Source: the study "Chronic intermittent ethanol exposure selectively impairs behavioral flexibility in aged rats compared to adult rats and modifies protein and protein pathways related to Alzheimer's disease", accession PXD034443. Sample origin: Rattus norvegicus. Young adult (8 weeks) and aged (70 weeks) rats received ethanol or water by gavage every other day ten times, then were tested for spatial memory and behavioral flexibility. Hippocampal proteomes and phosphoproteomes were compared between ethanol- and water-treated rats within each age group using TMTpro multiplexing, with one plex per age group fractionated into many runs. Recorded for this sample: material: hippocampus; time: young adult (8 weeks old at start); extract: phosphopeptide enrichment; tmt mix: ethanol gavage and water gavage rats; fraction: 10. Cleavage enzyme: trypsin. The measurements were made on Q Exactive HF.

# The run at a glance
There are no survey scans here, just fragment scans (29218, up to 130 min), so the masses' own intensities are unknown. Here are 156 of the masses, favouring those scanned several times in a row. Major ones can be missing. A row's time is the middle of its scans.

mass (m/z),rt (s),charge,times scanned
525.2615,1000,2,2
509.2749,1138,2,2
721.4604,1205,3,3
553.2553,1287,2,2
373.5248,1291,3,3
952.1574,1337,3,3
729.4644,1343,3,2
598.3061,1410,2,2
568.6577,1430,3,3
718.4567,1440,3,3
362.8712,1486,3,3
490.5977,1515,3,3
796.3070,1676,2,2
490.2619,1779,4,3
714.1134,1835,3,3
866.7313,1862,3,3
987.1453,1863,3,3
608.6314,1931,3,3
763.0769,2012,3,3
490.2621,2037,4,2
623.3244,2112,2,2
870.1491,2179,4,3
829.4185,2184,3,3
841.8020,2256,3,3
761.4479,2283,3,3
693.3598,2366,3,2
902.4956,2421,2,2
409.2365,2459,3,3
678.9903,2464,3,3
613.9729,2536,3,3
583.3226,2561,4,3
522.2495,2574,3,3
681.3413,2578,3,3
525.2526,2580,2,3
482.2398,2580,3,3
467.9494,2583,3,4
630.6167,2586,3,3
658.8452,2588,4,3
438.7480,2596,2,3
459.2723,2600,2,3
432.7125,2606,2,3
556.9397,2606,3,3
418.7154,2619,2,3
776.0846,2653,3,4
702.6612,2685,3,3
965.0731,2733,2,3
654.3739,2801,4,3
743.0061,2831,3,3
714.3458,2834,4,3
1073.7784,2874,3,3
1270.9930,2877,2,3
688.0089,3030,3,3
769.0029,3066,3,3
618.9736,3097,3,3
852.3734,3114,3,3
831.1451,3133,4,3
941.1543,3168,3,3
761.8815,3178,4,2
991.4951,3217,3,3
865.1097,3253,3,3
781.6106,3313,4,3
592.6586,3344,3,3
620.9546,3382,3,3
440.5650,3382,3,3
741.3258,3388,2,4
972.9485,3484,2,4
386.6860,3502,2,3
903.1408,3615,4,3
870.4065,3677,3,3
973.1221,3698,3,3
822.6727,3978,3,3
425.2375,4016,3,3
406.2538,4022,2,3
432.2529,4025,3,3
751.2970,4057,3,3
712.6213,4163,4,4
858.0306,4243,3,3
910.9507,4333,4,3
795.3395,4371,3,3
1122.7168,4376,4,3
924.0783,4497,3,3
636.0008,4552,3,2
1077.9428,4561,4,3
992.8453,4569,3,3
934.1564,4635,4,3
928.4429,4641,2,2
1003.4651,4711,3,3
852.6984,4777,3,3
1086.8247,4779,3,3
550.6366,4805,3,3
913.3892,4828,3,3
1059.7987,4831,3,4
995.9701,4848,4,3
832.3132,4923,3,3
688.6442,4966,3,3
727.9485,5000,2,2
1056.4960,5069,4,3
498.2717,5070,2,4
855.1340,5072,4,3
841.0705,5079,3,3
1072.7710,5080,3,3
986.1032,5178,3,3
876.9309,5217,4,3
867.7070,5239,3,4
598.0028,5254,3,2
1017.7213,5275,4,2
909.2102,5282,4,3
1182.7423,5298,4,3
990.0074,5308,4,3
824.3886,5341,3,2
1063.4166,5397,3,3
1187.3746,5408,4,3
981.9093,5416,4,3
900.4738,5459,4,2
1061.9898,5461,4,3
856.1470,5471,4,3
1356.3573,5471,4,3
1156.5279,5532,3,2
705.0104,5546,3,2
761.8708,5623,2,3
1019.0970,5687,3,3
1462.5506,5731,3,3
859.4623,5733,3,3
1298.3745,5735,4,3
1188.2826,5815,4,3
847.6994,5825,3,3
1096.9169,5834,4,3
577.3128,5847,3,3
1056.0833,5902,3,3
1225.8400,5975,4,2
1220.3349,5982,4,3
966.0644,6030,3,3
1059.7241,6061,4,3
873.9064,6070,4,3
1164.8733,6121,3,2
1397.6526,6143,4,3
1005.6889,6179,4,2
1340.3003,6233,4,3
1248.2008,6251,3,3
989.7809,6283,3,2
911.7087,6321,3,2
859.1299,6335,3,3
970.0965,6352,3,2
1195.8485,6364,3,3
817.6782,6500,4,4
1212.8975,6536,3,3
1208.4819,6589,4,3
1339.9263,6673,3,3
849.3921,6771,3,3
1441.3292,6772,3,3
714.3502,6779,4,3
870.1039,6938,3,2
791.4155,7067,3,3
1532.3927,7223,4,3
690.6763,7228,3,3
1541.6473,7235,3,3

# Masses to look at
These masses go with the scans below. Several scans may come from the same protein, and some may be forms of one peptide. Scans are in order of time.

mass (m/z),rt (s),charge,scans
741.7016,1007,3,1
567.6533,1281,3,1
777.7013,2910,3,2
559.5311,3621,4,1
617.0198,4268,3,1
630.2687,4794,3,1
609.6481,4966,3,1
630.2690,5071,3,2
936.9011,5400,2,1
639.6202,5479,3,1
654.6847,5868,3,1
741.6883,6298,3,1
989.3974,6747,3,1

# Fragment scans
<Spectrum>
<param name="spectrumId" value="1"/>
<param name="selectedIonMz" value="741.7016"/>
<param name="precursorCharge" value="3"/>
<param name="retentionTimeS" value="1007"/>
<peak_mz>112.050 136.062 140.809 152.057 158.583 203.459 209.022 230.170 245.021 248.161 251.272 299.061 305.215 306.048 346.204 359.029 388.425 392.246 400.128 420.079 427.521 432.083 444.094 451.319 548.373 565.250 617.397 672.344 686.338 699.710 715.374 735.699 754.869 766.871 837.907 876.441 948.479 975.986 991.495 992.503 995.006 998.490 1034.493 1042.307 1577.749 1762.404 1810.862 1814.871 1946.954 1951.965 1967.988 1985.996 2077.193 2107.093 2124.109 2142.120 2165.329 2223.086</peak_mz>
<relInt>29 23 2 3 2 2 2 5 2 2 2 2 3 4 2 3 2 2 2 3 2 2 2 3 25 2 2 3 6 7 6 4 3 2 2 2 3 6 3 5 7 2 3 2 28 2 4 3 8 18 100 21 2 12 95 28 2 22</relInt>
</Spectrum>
Ion assignments: 305.215 is cleaved tag, 392.246 is b1, 451.319 is y1, 548.373 is y2, 617.397 is y3-H3PO4, 686.338 is b10^2, 715.374 is b4, 735.699 is prec-H2O^3, 754.869 is b11^2, 837.907 is b13-H3PO4^2, 991.495 is y5-NH3, 1577.749 is b12-H3PO4, 2223.086 is prec
Proposed peptide: (+304.21)-SGHESGQNNRHS(+79.97)PK(+304.21)
Assignment confidence: 0.85
Runners-up: anything else (prob. 0.15)
From: Neurabin-1 (Ppp1r9a, O35867)

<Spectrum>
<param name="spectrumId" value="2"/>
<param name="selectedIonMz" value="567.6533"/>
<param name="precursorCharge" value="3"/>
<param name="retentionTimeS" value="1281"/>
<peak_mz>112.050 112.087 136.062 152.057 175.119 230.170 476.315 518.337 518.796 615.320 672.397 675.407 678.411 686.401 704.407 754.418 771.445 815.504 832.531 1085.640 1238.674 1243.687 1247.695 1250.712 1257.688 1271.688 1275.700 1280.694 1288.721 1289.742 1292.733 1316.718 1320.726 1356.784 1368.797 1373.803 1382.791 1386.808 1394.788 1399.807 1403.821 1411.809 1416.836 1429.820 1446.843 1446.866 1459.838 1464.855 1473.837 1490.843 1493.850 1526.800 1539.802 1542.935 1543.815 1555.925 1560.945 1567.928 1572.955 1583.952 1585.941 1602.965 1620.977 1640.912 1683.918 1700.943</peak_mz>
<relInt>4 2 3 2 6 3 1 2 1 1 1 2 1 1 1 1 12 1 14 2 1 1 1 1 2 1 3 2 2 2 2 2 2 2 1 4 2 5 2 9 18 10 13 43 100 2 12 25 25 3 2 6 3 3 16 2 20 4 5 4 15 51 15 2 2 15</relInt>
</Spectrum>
Ion assignments: 112.087 is Imm-R-NH3, 175.119 is y1, 518.337 is b2, 771.445 is b5-H3PO4, 815.504 is y4-NH3, 832.531 is y4, 1085.640 is y7-H3PO4, 1700.943 is prec
Proposed peptide: (+304.21)-GRPSS(+79.97)PQK(+304.21)R
Assignment confidence: 0.70
Runners-up: (+304.21)-GRPS(+79.97)SPQK(+304.21)R (prob. 0.20)
From: Neurabin-1 (Ppp1r9a, O35867)

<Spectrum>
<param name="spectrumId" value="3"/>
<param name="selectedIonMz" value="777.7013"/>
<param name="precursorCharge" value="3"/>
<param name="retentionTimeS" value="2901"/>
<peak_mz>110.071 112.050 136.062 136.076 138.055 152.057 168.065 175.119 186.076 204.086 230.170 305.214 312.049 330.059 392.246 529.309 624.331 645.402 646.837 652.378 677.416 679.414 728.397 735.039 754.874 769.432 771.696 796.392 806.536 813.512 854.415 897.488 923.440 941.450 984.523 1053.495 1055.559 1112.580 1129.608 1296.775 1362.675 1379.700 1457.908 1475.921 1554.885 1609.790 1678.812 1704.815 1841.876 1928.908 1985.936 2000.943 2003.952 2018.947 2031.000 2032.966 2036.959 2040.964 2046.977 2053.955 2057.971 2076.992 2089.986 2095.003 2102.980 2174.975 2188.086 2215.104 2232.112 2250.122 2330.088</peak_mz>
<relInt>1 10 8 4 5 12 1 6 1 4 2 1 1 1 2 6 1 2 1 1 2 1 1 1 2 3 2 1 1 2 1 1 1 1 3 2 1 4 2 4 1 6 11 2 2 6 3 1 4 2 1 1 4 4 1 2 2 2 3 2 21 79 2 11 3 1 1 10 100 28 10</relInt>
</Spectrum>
Ion assignments: 136.076 is Imm-Y, 175.119 is y1, 305.214 is cleaved tag, 392.246 is b1, 529.309 is y5, 624.331 is b3-H3PO4, 646.837 is y12^2, 754.874 is y14^2, 769.432 is y7-NH3, 771.696 is prec-H2O^3, 796.392 is y15-H2O^2, 854.415 is b5-H3PO4, 897.488 is y8-NH3, 941.450 is b6-H3PO4, 984.523 is y9-NH3, 1055.559 is y10-NH3, 1112.580 is y11-NH3, 1129.608 is y11, 1362.675 is y13-NH3, 1379.700 is y13, 1609.790 is y15, 1678.812 is y16-H3PO4, 1704.815 is b13-H3PO4, 1841.876 is y17-H3PO4
Proposed peptide: (+304.21)-SYS(+79.97)TESYGASQTRPVSAR
Assignment confidence: 0.60
Runners-up: (+304.21)-SYST(+79.97)ESYGASQTRPVSAR (prob. 0.30)
From: Leucine-rich repeat-containing protein 7 (Lrrc7, P70587)

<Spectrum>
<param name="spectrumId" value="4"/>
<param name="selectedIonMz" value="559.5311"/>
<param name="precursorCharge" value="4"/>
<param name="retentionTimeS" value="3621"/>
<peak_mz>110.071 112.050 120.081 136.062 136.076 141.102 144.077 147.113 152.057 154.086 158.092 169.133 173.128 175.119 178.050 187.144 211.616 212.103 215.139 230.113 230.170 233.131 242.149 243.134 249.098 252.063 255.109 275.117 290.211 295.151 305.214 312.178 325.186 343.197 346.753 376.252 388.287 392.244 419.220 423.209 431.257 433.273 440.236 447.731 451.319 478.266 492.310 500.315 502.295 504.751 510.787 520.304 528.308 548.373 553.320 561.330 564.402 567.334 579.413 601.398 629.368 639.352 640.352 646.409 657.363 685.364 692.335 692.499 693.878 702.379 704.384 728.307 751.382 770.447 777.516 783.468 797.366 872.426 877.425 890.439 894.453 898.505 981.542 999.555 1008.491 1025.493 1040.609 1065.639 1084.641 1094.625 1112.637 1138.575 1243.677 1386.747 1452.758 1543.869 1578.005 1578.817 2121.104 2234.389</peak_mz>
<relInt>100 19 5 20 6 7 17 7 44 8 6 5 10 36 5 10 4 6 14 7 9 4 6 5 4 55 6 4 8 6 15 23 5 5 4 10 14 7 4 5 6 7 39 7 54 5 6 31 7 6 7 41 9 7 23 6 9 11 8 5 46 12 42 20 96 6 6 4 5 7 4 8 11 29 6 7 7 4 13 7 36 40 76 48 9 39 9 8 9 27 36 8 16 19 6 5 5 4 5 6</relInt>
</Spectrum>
Ion assignments: 110.071 is Imm-H, 158.092 is y1-NH3, 175.119 is y1, 187.144 is internal TL-CO, 212.103 is internal QT-H2O, 215.139 is internal TL, 230.113 is internal QT, 242.149 is internal IQ, 295.151 is y2-NH3, 305.214 is cleaved tag, 312.178 is y2, 325.186 is internal IQT-H2O, 343.197 is internal IQT, 376.252 is b1, 419.220 is y7-H3PO4^2, 423.209 is y3-NH3, 433.273 is b2, 440.236 is y3, 447.731 is y8-H3PO4^2, 492.310 is a3, 502.295 is b3-H2O, 520.304 is b3, 553.320 is y4, 629.368 is a4, 639.352 is b4-H2O, 640.352 is y5, 657.363 is b4, 685.364 is b11-H3PO4^2, 751.382 is y6-NH3, 770.447 is b5, 894.453 is y8-H3PO4, 898.505 is b6, 981.542 is b7-H2O, 999.555 is b7, 1025.493 is y9-H3PO4, 1084.641 is a8, 1094.625 is b8-H2O, 1112.637 is b8, 1138.575 is y10-H3PO4, 1243.677 is b9
Proposed peptide: (+304.21)-AGSHIQTLMGS(+79.97)QSLQHR
Assignment confidence: 0.99
From: Leucine-rich repeat-containing protein 7 (Lrrc7, P70587)

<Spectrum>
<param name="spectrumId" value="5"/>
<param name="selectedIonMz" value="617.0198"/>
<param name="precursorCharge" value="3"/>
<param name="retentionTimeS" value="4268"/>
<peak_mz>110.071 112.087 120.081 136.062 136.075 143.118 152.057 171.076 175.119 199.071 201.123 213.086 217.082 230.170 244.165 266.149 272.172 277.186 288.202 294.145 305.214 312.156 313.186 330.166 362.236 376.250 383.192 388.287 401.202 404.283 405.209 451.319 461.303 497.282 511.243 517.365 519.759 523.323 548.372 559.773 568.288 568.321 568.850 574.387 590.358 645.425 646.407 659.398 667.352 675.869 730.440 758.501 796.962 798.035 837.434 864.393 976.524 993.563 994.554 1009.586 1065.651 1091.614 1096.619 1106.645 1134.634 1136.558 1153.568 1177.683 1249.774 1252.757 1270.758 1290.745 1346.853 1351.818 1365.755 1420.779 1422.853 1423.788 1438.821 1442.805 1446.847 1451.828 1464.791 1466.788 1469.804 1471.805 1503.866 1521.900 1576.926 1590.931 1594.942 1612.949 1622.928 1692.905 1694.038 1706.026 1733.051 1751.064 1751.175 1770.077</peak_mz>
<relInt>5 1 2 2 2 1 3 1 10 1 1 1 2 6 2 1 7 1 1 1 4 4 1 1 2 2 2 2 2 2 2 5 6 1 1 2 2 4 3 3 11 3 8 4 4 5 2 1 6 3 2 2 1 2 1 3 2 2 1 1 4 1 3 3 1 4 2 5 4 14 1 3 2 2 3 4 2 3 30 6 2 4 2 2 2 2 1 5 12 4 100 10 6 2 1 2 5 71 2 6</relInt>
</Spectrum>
Ion assignments: 112.087 is Imm-R-NH3, 175.119 is y1, 305.214 is cleaved tag, 362.236 is b1, 405.209 is y3, 461.303 is b2, 497.282 is y6-H3PO4^2, 574.387 is b3, 645.425 is b4, 758.501 is b5, 993.563 is y6-H3PO4, 1106.645 is y7-H3PO4, 1177.683 is y8-H3PO4, 1346.853 is b8-H3PO4, 1469.804 is y10-H2O
Proposed peptide: (+304.21)-GVIAISK(+304.21)S(+79.97)TER
Assignment confidence: 0.55
Runners-up: (+304.21)-GVIAIS(+79.97)K(+304.21)STER (prob. 0.30)
From: Leucine-rich repeat-containing protein 7 (Lrrc7, P70587)

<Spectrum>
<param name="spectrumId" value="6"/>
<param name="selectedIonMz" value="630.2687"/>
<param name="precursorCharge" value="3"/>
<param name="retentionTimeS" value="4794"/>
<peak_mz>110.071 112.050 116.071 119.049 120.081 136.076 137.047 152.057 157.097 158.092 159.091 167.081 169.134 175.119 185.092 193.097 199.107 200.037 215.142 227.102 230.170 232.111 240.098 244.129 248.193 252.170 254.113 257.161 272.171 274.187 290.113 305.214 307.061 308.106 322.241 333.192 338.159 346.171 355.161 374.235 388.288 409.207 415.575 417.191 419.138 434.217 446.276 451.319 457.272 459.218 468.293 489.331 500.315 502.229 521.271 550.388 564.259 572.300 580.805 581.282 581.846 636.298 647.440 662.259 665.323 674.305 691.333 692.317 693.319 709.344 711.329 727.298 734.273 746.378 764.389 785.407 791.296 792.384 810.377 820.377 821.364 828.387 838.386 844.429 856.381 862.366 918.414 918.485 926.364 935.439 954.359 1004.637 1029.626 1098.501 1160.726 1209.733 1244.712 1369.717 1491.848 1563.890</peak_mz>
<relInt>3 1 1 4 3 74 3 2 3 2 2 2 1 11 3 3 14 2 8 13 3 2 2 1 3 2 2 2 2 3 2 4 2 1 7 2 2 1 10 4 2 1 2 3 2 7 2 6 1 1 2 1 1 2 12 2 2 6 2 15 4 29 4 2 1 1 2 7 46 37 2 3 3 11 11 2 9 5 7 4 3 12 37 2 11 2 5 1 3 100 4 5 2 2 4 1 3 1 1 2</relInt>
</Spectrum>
Ion assignments: 120.081 is Imm-F, 136.076 is Imm-Y, 158.092 is y1-NH3, 175.119 is y1, 199.107 is internal PE-CO, 227.102 is internal PE, 257.161 is y2-NH3, 274.187 is y2, 305.214 is cleaved tag, 308.106 is internal FC(+57.02), 355.161 is internal PEQ, 417.191 is y3-NH3, 434.217 is y3, 459.218 is y7-H2O^2, 502.229 is internal PEQF, 521.271 is b2-H3PO4, 564.259 is y4-NH3, 581.282 is y4, 636.298 is b3-H3PO4, 662.259 is internal PEQFC(+57.02), 692.317 is y5-NH3, 693.319 is b4-H3PO4, 709.344 is y5, 727.298 is b4-CH4SO, 734.273 is b3, 791.296 is b4, 820.377 is y6-H2O, 821.364 is y6-NH3, 838.386 is y6, 856.381 is b5-H3PO4, 918.414 is y7-NH3, 926.364 is a5, 935.439 is y7, 954.359 is b5, 1098.501 is y8
Proposed peptide: (+304.21)-S(+79.97)M(+15.99)DGYPEQFC(+57.02)VR
Assignment confidence: 0.99
From: Leucine-rich repeat-containing protein 7 (Lrrc7, P70587)

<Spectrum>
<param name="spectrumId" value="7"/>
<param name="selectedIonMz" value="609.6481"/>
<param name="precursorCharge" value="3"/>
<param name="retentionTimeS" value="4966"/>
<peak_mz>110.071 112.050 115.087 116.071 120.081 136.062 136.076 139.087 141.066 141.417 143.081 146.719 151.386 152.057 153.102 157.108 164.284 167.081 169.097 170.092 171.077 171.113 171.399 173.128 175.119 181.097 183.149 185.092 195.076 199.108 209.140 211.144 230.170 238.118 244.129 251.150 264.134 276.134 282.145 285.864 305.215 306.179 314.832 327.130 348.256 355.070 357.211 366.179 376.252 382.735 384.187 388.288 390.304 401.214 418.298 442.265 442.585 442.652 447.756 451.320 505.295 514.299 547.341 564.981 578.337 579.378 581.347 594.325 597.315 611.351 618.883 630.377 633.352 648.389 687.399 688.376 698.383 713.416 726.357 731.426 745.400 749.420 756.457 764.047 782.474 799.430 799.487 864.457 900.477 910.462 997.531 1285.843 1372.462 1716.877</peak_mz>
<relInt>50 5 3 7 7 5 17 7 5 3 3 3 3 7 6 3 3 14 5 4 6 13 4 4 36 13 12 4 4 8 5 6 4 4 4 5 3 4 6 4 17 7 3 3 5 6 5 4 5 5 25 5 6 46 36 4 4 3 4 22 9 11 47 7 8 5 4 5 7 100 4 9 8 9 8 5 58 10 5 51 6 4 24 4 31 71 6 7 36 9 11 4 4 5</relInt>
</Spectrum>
Ion assignments: 157.108 is y1-H2O, 167.081 is internal SP-H2O, 171.113 is internal PT-CO, 175.119 is y1, 181.097 is internal PT-H2O, 183.149 is internal PL-CO, 185.092 is internal SP, 199.108 is internal PT, 211.144 is internal PL, 305.215 is cleaved tag, 306.179 is y5^2, 384.187 is y3-NH3, 390.304 is a1, 401.214 is y3, 418.298 is b1, 514.299 is y4, 547.341 is b2, 594.325 is y5-NH3, 611.351 is y5, 630.377 is b3-H2O, 648.389 is b3, 698.383 is y6, 731.426 is b4-H3PO4, 799.430 is y7, 900.477 is y8, 997.531 is y9
Proposed peptide: (+304.21)-LETT(+79.97)PTTSPLPER via the M+1 peak
Assignment confidence: 0.98
From: Leucine-rich repeat-containing protein 7 (Lrrc7, P70587)

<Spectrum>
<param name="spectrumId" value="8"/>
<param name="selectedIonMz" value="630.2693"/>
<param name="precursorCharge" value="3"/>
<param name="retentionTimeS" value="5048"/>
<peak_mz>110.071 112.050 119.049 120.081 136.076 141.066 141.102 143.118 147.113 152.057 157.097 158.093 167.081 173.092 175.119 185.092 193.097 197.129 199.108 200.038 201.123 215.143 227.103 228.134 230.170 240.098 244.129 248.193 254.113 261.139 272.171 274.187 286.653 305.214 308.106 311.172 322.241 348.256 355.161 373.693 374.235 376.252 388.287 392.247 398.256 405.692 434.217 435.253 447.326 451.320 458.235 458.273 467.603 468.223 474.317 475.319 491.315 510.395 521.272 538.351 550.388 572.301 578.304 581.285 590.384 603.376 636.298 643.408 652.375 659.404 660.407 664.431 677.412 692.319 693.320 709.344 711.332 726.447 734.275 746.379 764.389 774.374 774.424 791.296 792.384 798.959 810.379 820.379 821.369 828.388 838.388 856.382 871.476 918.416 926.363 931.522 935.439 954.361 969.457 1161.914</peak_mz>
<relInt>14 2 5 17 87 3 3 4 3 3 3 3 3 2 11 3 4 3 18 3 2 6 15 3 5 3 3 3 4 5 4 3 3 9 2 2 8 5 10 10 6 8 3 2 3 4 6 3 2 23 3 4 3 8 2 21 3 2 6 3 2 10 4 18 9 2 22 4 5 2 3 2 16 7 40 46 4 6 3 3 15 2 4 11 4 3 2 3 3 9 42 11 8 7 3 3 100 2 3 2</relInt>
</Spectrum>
The same precursor as scan 6, but 4 min later. Recurring here: scan 6's b5, y1, y2, y3, y4, y5, y6 and y7.
Ion assignments: 120.081 is Imm-F, 136.076 is Imm-Y, 158.093 is y1-NH3, 175.119 is y1, 199.108 is internal PE-CO, 227.103 is internal PE, 274.187 is y2, 305.214 is cleaved tag, 308.106 is internal FC(+57.02), 355.161 is internal PEQ, 434.217 is y3, 468.223 is y7^2, 521.272 is b2-H3PO4, 581.285 is y4, 636.298 is b3-H3PO4, 692.319 is y5-NH3, 693.320 is b4-H3PO4, 709.344 is y5, 734.275 is b3, 791.296 is b4, 820.379 is y6-H2O, 838.388 is y6, 856.382 is b5-H3PO4, 918.416 is y7-NH3, 926.363 is a5, 935.439 is y7, 954.361 is b5
Proposed peptide: (+304.21)-S(+79.97)M(+15.99)DGYPEQFC(+57.02)VR
Assignment confidence: 0.99
From: Leucine-rich repeat-containing protein 7 (Lrrc7, P70587)

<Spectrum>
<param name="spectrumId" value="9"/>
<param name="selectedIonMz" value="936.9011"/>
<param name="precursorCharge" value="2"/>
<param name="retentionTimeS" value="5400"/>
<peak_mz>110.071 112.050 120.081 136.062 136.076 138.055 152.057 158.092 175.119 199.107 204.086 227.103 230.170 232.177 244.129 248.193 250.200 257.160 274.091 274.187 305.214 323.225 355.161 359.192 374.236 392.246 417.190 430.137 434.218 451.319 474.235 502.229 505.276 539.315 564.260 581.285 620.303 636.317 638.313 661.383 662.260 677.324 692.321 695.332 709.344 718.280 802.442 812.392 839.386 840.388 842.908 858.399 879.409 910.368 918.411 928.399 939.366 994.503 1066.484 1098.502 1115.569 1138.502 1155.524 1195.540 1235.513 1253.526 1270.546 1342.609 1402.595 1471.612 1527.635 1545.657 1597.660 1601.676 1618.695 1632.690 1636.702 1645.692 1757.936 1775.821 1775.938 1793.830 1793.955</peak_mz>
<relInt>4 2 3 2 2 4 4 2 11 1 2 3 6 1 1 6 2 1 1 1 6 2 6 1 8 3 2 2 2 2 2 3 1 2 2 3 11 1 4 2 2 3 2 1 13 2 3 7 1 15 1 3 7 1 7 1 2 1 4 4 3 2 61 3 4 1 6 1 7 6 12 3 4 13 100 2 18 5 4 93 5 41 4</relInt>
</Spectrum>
Against scan 6, this peptide measures about 16.00 Da lighter. The peaks in common include scan 6's y1, y2, y3, y4, y5 and y8. Moved by the same mass: scan 6's b3 to 718.280.
Ion assignments: 120.081 is Imm-F, 136.076 is Imm-Y, 158.092 is y1-NH3, 175.119 is y1, 257.160 is y2-NH3, 274.187 is y2, 305.214 is cleaved tag, 355.161 is internal PEQ, 417.190 is y3-NH3, 434.218 is y3, 502.229 is internal PEQF, 505.276 is b2-H3PO4, 564.260 is y4-NH3, 581.285 is y4, 620.303 is b3-H3PO4, 662.260 is internal PEQFC(+57.02), 677.324 is b4-H3PO4, 692.321 is y5-NH3, 709.344 is y5, 718.280 is b3, 840.388 is b5-H3PO4, 918.411 is y7-NH3, 1066.484 is b7-H3PO4, 1098.502 is y8, 1138.502 is y9-NH3, 1155.524 is y9, 1253.526 is y10-NH3, 1270.546 is y10
Proposed peptide: (+304.21)-S(+79.97)MDGYPEQFC(+57.02)VR
Assignment confidence: 0.99
From: Leucine-rich repeat-containing protein 7 (Lrrc7, P70587)

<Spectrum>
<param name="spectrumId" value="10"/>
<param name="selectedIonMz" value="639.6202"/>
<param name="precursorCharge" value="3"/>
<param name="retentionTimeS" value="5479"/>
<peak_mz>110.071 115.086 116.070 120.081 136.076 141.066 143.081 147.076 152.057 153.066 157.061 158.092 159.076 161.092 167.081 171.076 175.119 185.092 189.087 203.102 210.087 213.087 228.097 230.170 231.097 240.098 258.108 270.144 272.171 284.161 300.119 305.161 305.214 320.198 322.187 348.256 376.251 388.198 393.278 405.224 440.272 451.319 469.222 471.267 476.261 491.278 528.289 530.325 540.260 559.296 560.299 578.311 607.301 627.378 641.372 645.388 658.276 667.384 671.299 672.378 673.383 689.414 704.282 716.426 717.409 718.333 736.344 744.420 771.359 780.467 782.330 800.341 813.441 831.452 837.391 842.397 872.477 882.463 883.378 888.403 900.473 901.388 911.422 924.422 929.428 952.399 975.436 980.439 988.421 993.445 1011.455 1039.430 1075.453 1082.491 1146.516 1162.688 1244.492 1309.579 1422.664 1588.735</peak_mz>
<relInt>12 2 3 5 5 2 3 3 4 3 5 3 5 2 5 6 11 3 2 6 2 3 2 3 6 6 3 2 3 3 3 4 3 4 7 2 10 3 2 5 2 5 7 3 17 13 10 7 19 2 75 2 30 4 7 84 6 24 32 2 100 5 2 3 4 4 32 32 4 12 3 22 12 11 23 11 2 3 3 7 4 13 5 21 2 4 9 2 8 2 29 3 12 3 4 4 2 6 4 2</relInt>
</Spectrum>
Ion assignments: 120.081 is Imm-F, 141.066 is internal AS-H2O, 158.092 is y1-NH3, 159.076 is internal AS, 161.092 is internal ST-CO, 171.076 is internal ST-H2O, 175.119 is y1, 189.087 is internal ST, 203.102 is internal TE-CO, 213.087 is internal TE-H2O, 231.097 is internal TE, 305.161 is y2-NH3, 305.214 is cleaved tag, 322.187 is y2, 348.256 is a1, 376.251 is b1, 405.224 is y3-CH4SO, 469.222 is y3, 476.261 is y4-CH4SO, 491.278 is b2, 540.260 is y4, 560.299 is b3-H3PO4, 607.301 is y5-CH4SO, 658.276 is b3, 671.299 is y5, 673.383 is b4-H3PO4, 736.344 is y6-CH4SO, 744.420 is b5-H3PO4, 771.359 is b4, 782.330 is y6-H2O, 800.341 is y6, 831.452 is b6-H3PO4, 837.391 is y7-CH4SO, 842.397 is b5, 883.378 is y7-H2O, 901.388 is y7, 911.422 is b6-H2O, 924.422 is y8-CH4SO, 929.428 is b6, 988.421 is y8, 1011.455 is y9-CH4SO, 1075.453 is y9, 1082.491 is y10-CH4SO
Proposed peptide: (+304.21)-ADS(+79.97)LASSTEMAM(+15.99)FR
Assignment confidence: 0.99
From: Leucine-rich repeat-containing protein 7 (Lrrc7, P70587)

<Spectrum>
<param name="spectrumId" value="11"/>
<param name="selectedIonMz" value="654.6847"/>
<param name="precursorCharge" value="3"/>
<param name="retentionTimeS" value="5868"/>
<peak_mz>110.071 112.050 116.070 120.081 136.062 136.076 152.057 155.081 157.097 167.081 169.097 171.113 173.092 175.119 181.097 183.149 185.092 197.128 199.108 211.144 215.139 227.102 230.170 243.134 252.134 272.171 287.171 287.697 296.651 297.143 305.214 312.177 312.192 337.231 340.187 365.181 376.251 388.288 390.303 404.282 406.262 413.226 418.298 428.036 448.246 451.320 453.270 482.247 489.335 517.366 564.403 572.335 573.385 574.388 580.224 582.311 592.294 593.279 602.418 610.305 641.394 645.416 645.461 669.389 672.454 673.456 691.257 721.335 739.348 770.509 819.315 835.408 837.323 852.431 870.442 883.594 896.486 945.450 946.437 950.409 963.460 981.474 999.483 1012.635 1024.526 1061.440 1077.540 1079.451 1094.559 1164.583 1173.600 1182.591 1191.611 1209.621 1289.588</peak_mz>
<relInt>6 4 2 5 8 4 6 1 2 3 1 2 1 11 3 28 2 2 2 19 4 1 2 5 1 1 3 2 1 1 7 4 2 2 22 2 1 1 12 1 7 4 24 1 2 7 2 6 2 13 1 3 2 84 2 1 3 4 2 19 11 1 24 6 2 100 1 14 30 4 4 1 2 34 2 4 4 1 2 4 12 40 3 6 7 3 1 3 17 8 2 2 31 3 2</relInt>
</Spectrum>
Ion assignments: 110.071 is Imm-H, 157.097 is internal VG, 175.119 is y1, 183.149 is internal PL-CO, 197.128 is internal VP, 211.144 is internal PL, 215.139 is internal LE-CO, 243.134 is internal LE, 305.214 is cleaved tag, 312.177 is y2, 340.187 is internal PLE, 390.303 is a1, 413.226 is y3, 418.298 is b1, 453.270 is internal PLEL, 482.247 is y4-H3PO4, 517.366 is b2, 574.388 is b3, 580.224 is y4, 582.311 is internal PLELE, 610.305 is y5-H3PO4, 645.461 is a4, 673.456 is b4, 691.257 is y5-NH3, 739.348 is y6-H3PO4, 770.509 is b5, 819.315 is y6-H2O, 837.323 is y6, 852.431 is y7-H3PO4, 883.594 is b6, 950.409 is y7, 981.474 is y8-H3PO4, 1012.635 is b7, 1061.440 is y8-H2O, 1079.451 is y8, 1094.559 is y9-H3PO4, 1191.611 is y10-H3PO4, 1289.588 is y10
Proposed peptide: (+304.21)-IVGVPLELEQS(+79.97)THR
Assignment confidence: 0.98
From: Leucine-rich repeat-containing protein 7 (Lrrc7, P70587)

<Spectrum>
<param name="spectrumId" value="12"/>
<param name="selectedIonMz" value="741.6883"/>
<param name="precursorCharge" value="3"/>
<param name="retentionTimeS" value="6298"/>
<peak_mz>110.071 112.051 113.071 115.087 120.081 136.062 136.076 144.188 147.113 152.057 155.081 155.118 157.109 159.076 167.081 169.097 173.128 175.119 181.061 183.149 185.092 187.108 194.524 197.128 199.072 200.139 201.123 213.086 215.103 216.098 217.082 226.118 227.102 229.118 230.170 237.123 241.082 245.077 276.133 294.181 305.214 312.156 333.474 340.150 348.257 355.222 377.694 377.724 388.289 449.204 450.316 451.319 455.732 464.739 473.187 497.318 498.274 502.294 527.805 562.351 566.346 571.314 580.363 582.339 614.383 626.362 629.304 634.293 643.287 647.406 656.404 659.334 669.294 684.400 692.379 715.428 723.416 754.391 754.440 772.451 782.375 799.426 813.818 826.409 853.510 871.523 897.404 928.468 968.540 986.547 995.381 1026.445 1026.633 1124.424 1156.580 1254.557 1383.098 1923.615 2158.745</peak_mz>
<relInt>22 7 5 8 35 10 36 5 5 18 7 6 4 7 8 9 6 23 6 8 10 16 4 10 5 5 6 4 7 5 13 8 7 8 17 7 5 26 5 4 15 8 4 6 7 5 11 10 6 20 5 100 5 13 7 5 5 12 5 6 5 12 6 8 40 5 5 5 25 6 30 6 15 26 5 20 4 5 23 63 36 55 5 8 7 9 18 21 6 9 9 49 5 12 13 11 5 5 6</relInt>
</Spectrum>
Ion assignments: 136.076 is Imm-Y, 305.214 is cleaved tag, 377.724 is y4-H2O^2, 451.319 is y1, 473.187 is internal DEID, 502.294 is b2-H3PO4, 614.383 is y2, 669.294 is b3-H3PO4, 715.428 is y3, 754.440 is y4-H2O, 772.451 is y4, 782.375 is b4-H3PO4, 853.510 is y5-H2O, 871.523 is y5, 897.404 is b5-H3PO4, 968.540 is y6-H2O, 986.547 is y6, 995.381 is b5, 1026.445 is b6-H3PO4, 1124.424 is b6, 1254.557 is b8-H3PO4
Proposed peptide: (+304.21)-S(+79.97)QS(+79.97)IDEIDVGTYK(+304.21)
Assignment confidence: 0.99
From: Leucine-rich repeat-containing protein 7 (Lrrc7, P70587)

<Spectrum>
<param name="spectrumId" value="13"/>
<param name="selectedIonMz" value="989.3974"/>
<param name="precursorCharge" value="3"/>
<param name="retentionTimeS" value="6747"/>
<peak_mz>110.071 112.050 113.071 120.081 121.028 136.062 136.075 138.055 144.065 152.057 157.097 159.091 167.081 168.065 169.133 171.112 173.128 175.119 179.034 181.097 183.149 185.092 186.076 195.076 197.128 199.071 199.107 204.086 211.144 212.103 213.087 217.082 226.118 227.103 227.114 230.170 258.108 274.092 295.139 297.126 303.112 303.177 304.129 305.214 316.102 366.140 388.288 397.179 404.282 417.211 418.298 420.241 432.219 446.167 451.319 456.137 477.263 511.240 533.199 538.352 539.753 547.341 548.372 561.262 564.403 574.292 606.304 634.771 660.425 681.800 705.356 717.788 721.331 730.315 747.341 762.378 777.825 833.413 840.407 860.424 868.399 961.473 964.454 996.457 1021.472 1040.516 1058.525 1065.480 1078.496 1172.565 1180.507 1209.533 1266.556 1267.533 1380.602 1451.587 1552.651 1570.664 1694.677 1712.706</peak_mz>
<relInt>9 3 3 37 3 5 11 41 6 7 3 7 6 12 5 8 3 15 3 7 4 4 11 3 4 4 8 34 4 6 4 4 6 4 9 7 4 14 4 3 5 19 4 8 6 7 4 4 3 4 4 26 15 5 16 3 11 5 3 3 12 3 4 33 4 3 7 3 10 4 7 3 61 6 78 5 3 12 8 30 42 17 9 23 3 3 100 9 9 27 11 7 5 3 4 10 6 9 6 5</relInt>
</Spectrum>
Ion assignments: 120.081 is Imm-F, 159.091 is Imm-W, 171.112 is internal PT-CO, 175.119 is y1, 181.097 is internal PT-H2O, 199.107 is internal PT, 212.103 is internal NP, 258.108 is internal EQ, 303.177 is y2, 305.214 is cleaved tag, 432.219 is y3, 477.263 is b2, 561.262 is y4, 606.304 is b3, 721.331 is b4, 730.315 is y5-NH3, 747.341 is y5, 840.407 is a5, 860.424 is y6, 868.399 is b5, 961.473 is y7, 996.457 is b6, 1040.516 is y8-H2O, 1058.525 is y8, 1065.480 is b7-H3PO4, 1172.565 is y9, 1180.507 is b8-H3PO4, 1267.533 is b9-H3PO4
Proposed peptide: (+304.21)-GDEDFQS(+79.97)DSDS(+79.97)FNPTLWEEQR
Assignment confidence: 0.55
Runners-up: (+304.21)-GDEDFQSDS(+79.97)DS(+79.97)FNPTLWEEQR (prob. 0.30); (+304.21)-GDEDFQS(+79.97)DS(+79.97)DSFNPTLWEEQR (prob. 0.15)
From: Leucine-rich repeat-containing protein 7 (Lrrc7, P70587)

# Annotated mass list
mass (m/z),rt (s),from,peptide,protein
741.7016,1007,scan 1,(+304.21)-SGHESGQNNRHS(+79.97)PK(+304.21),Ppp1r9a
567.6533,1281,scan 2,(+304.21)-GRPSS(+79.97)PQK(+304.21)R (site uncertain),Ppp1r9a
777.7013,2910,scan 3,(+304.21)-SYS(+79.97)TESYGASQTRPVSAR (site uncertain),Lrrc7
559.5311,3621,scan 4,(+304.21)-AGSHIQTLMGS(+79.97)QSLQHR,Lrrc7
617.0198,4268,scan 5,(+304.21)-GVIAISK(+304.21)S(+79.97)TER (site uncertain),Lrrc7
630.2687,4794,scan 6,(+304.21)-S(+79.97)M(+15.99)DGYPEQFC(+57.02)VR,Lrrc7
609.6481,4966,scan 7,(+304.21)-LETT(+79.97)PTTSPLPER via the M+1 peak,Lrrc7
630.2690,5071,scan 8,(+304.21)-S(+79.97)M(+15.99)DGYPEQFC(+57.02)VR,Lrrc7
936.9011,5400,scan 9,(+304.21)-S(+79.97)MDGYPEQFC(+57.02)VR,Lrrc7
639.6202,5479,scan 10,(+304.21)-ADS(+79.97)LASSTEMAM(+15.99)FR,Lrrc7
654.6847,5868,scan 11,(+304.21)-IVGVPLELEQS(+79.97)THR,Lrrc7
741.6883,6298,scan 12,(+304.21)-S(+79.97)QS(+79.97)IDEIDVGTYK(+304.21),Lrrc7
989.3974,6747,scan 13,(+304.21)-GDEDFQS(+79.97)DSDS(+79.97)FNPTLWEEQR (site uncertain),Lrrc7

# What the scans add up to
- Scans 1 and 2: 2 peptides of Neurabin-1 (Ppp1r9a, O35867). These scans cover residues 91-99 and 149-162 of its 1095 residues.
- Scans 3, 4, 5, 6, 7, 8, 9, 10, 11, 12 and 13: 9 peptides of Leucine-rich repeat-containing protein 7 (Lrrc7, P70587). These scans cover residues 433-453, 816-829, 862-874, 921-931, 947-959, 1116-1129, 1204-1221, 1326-1342 and 1392-1403 of its 1490 residues.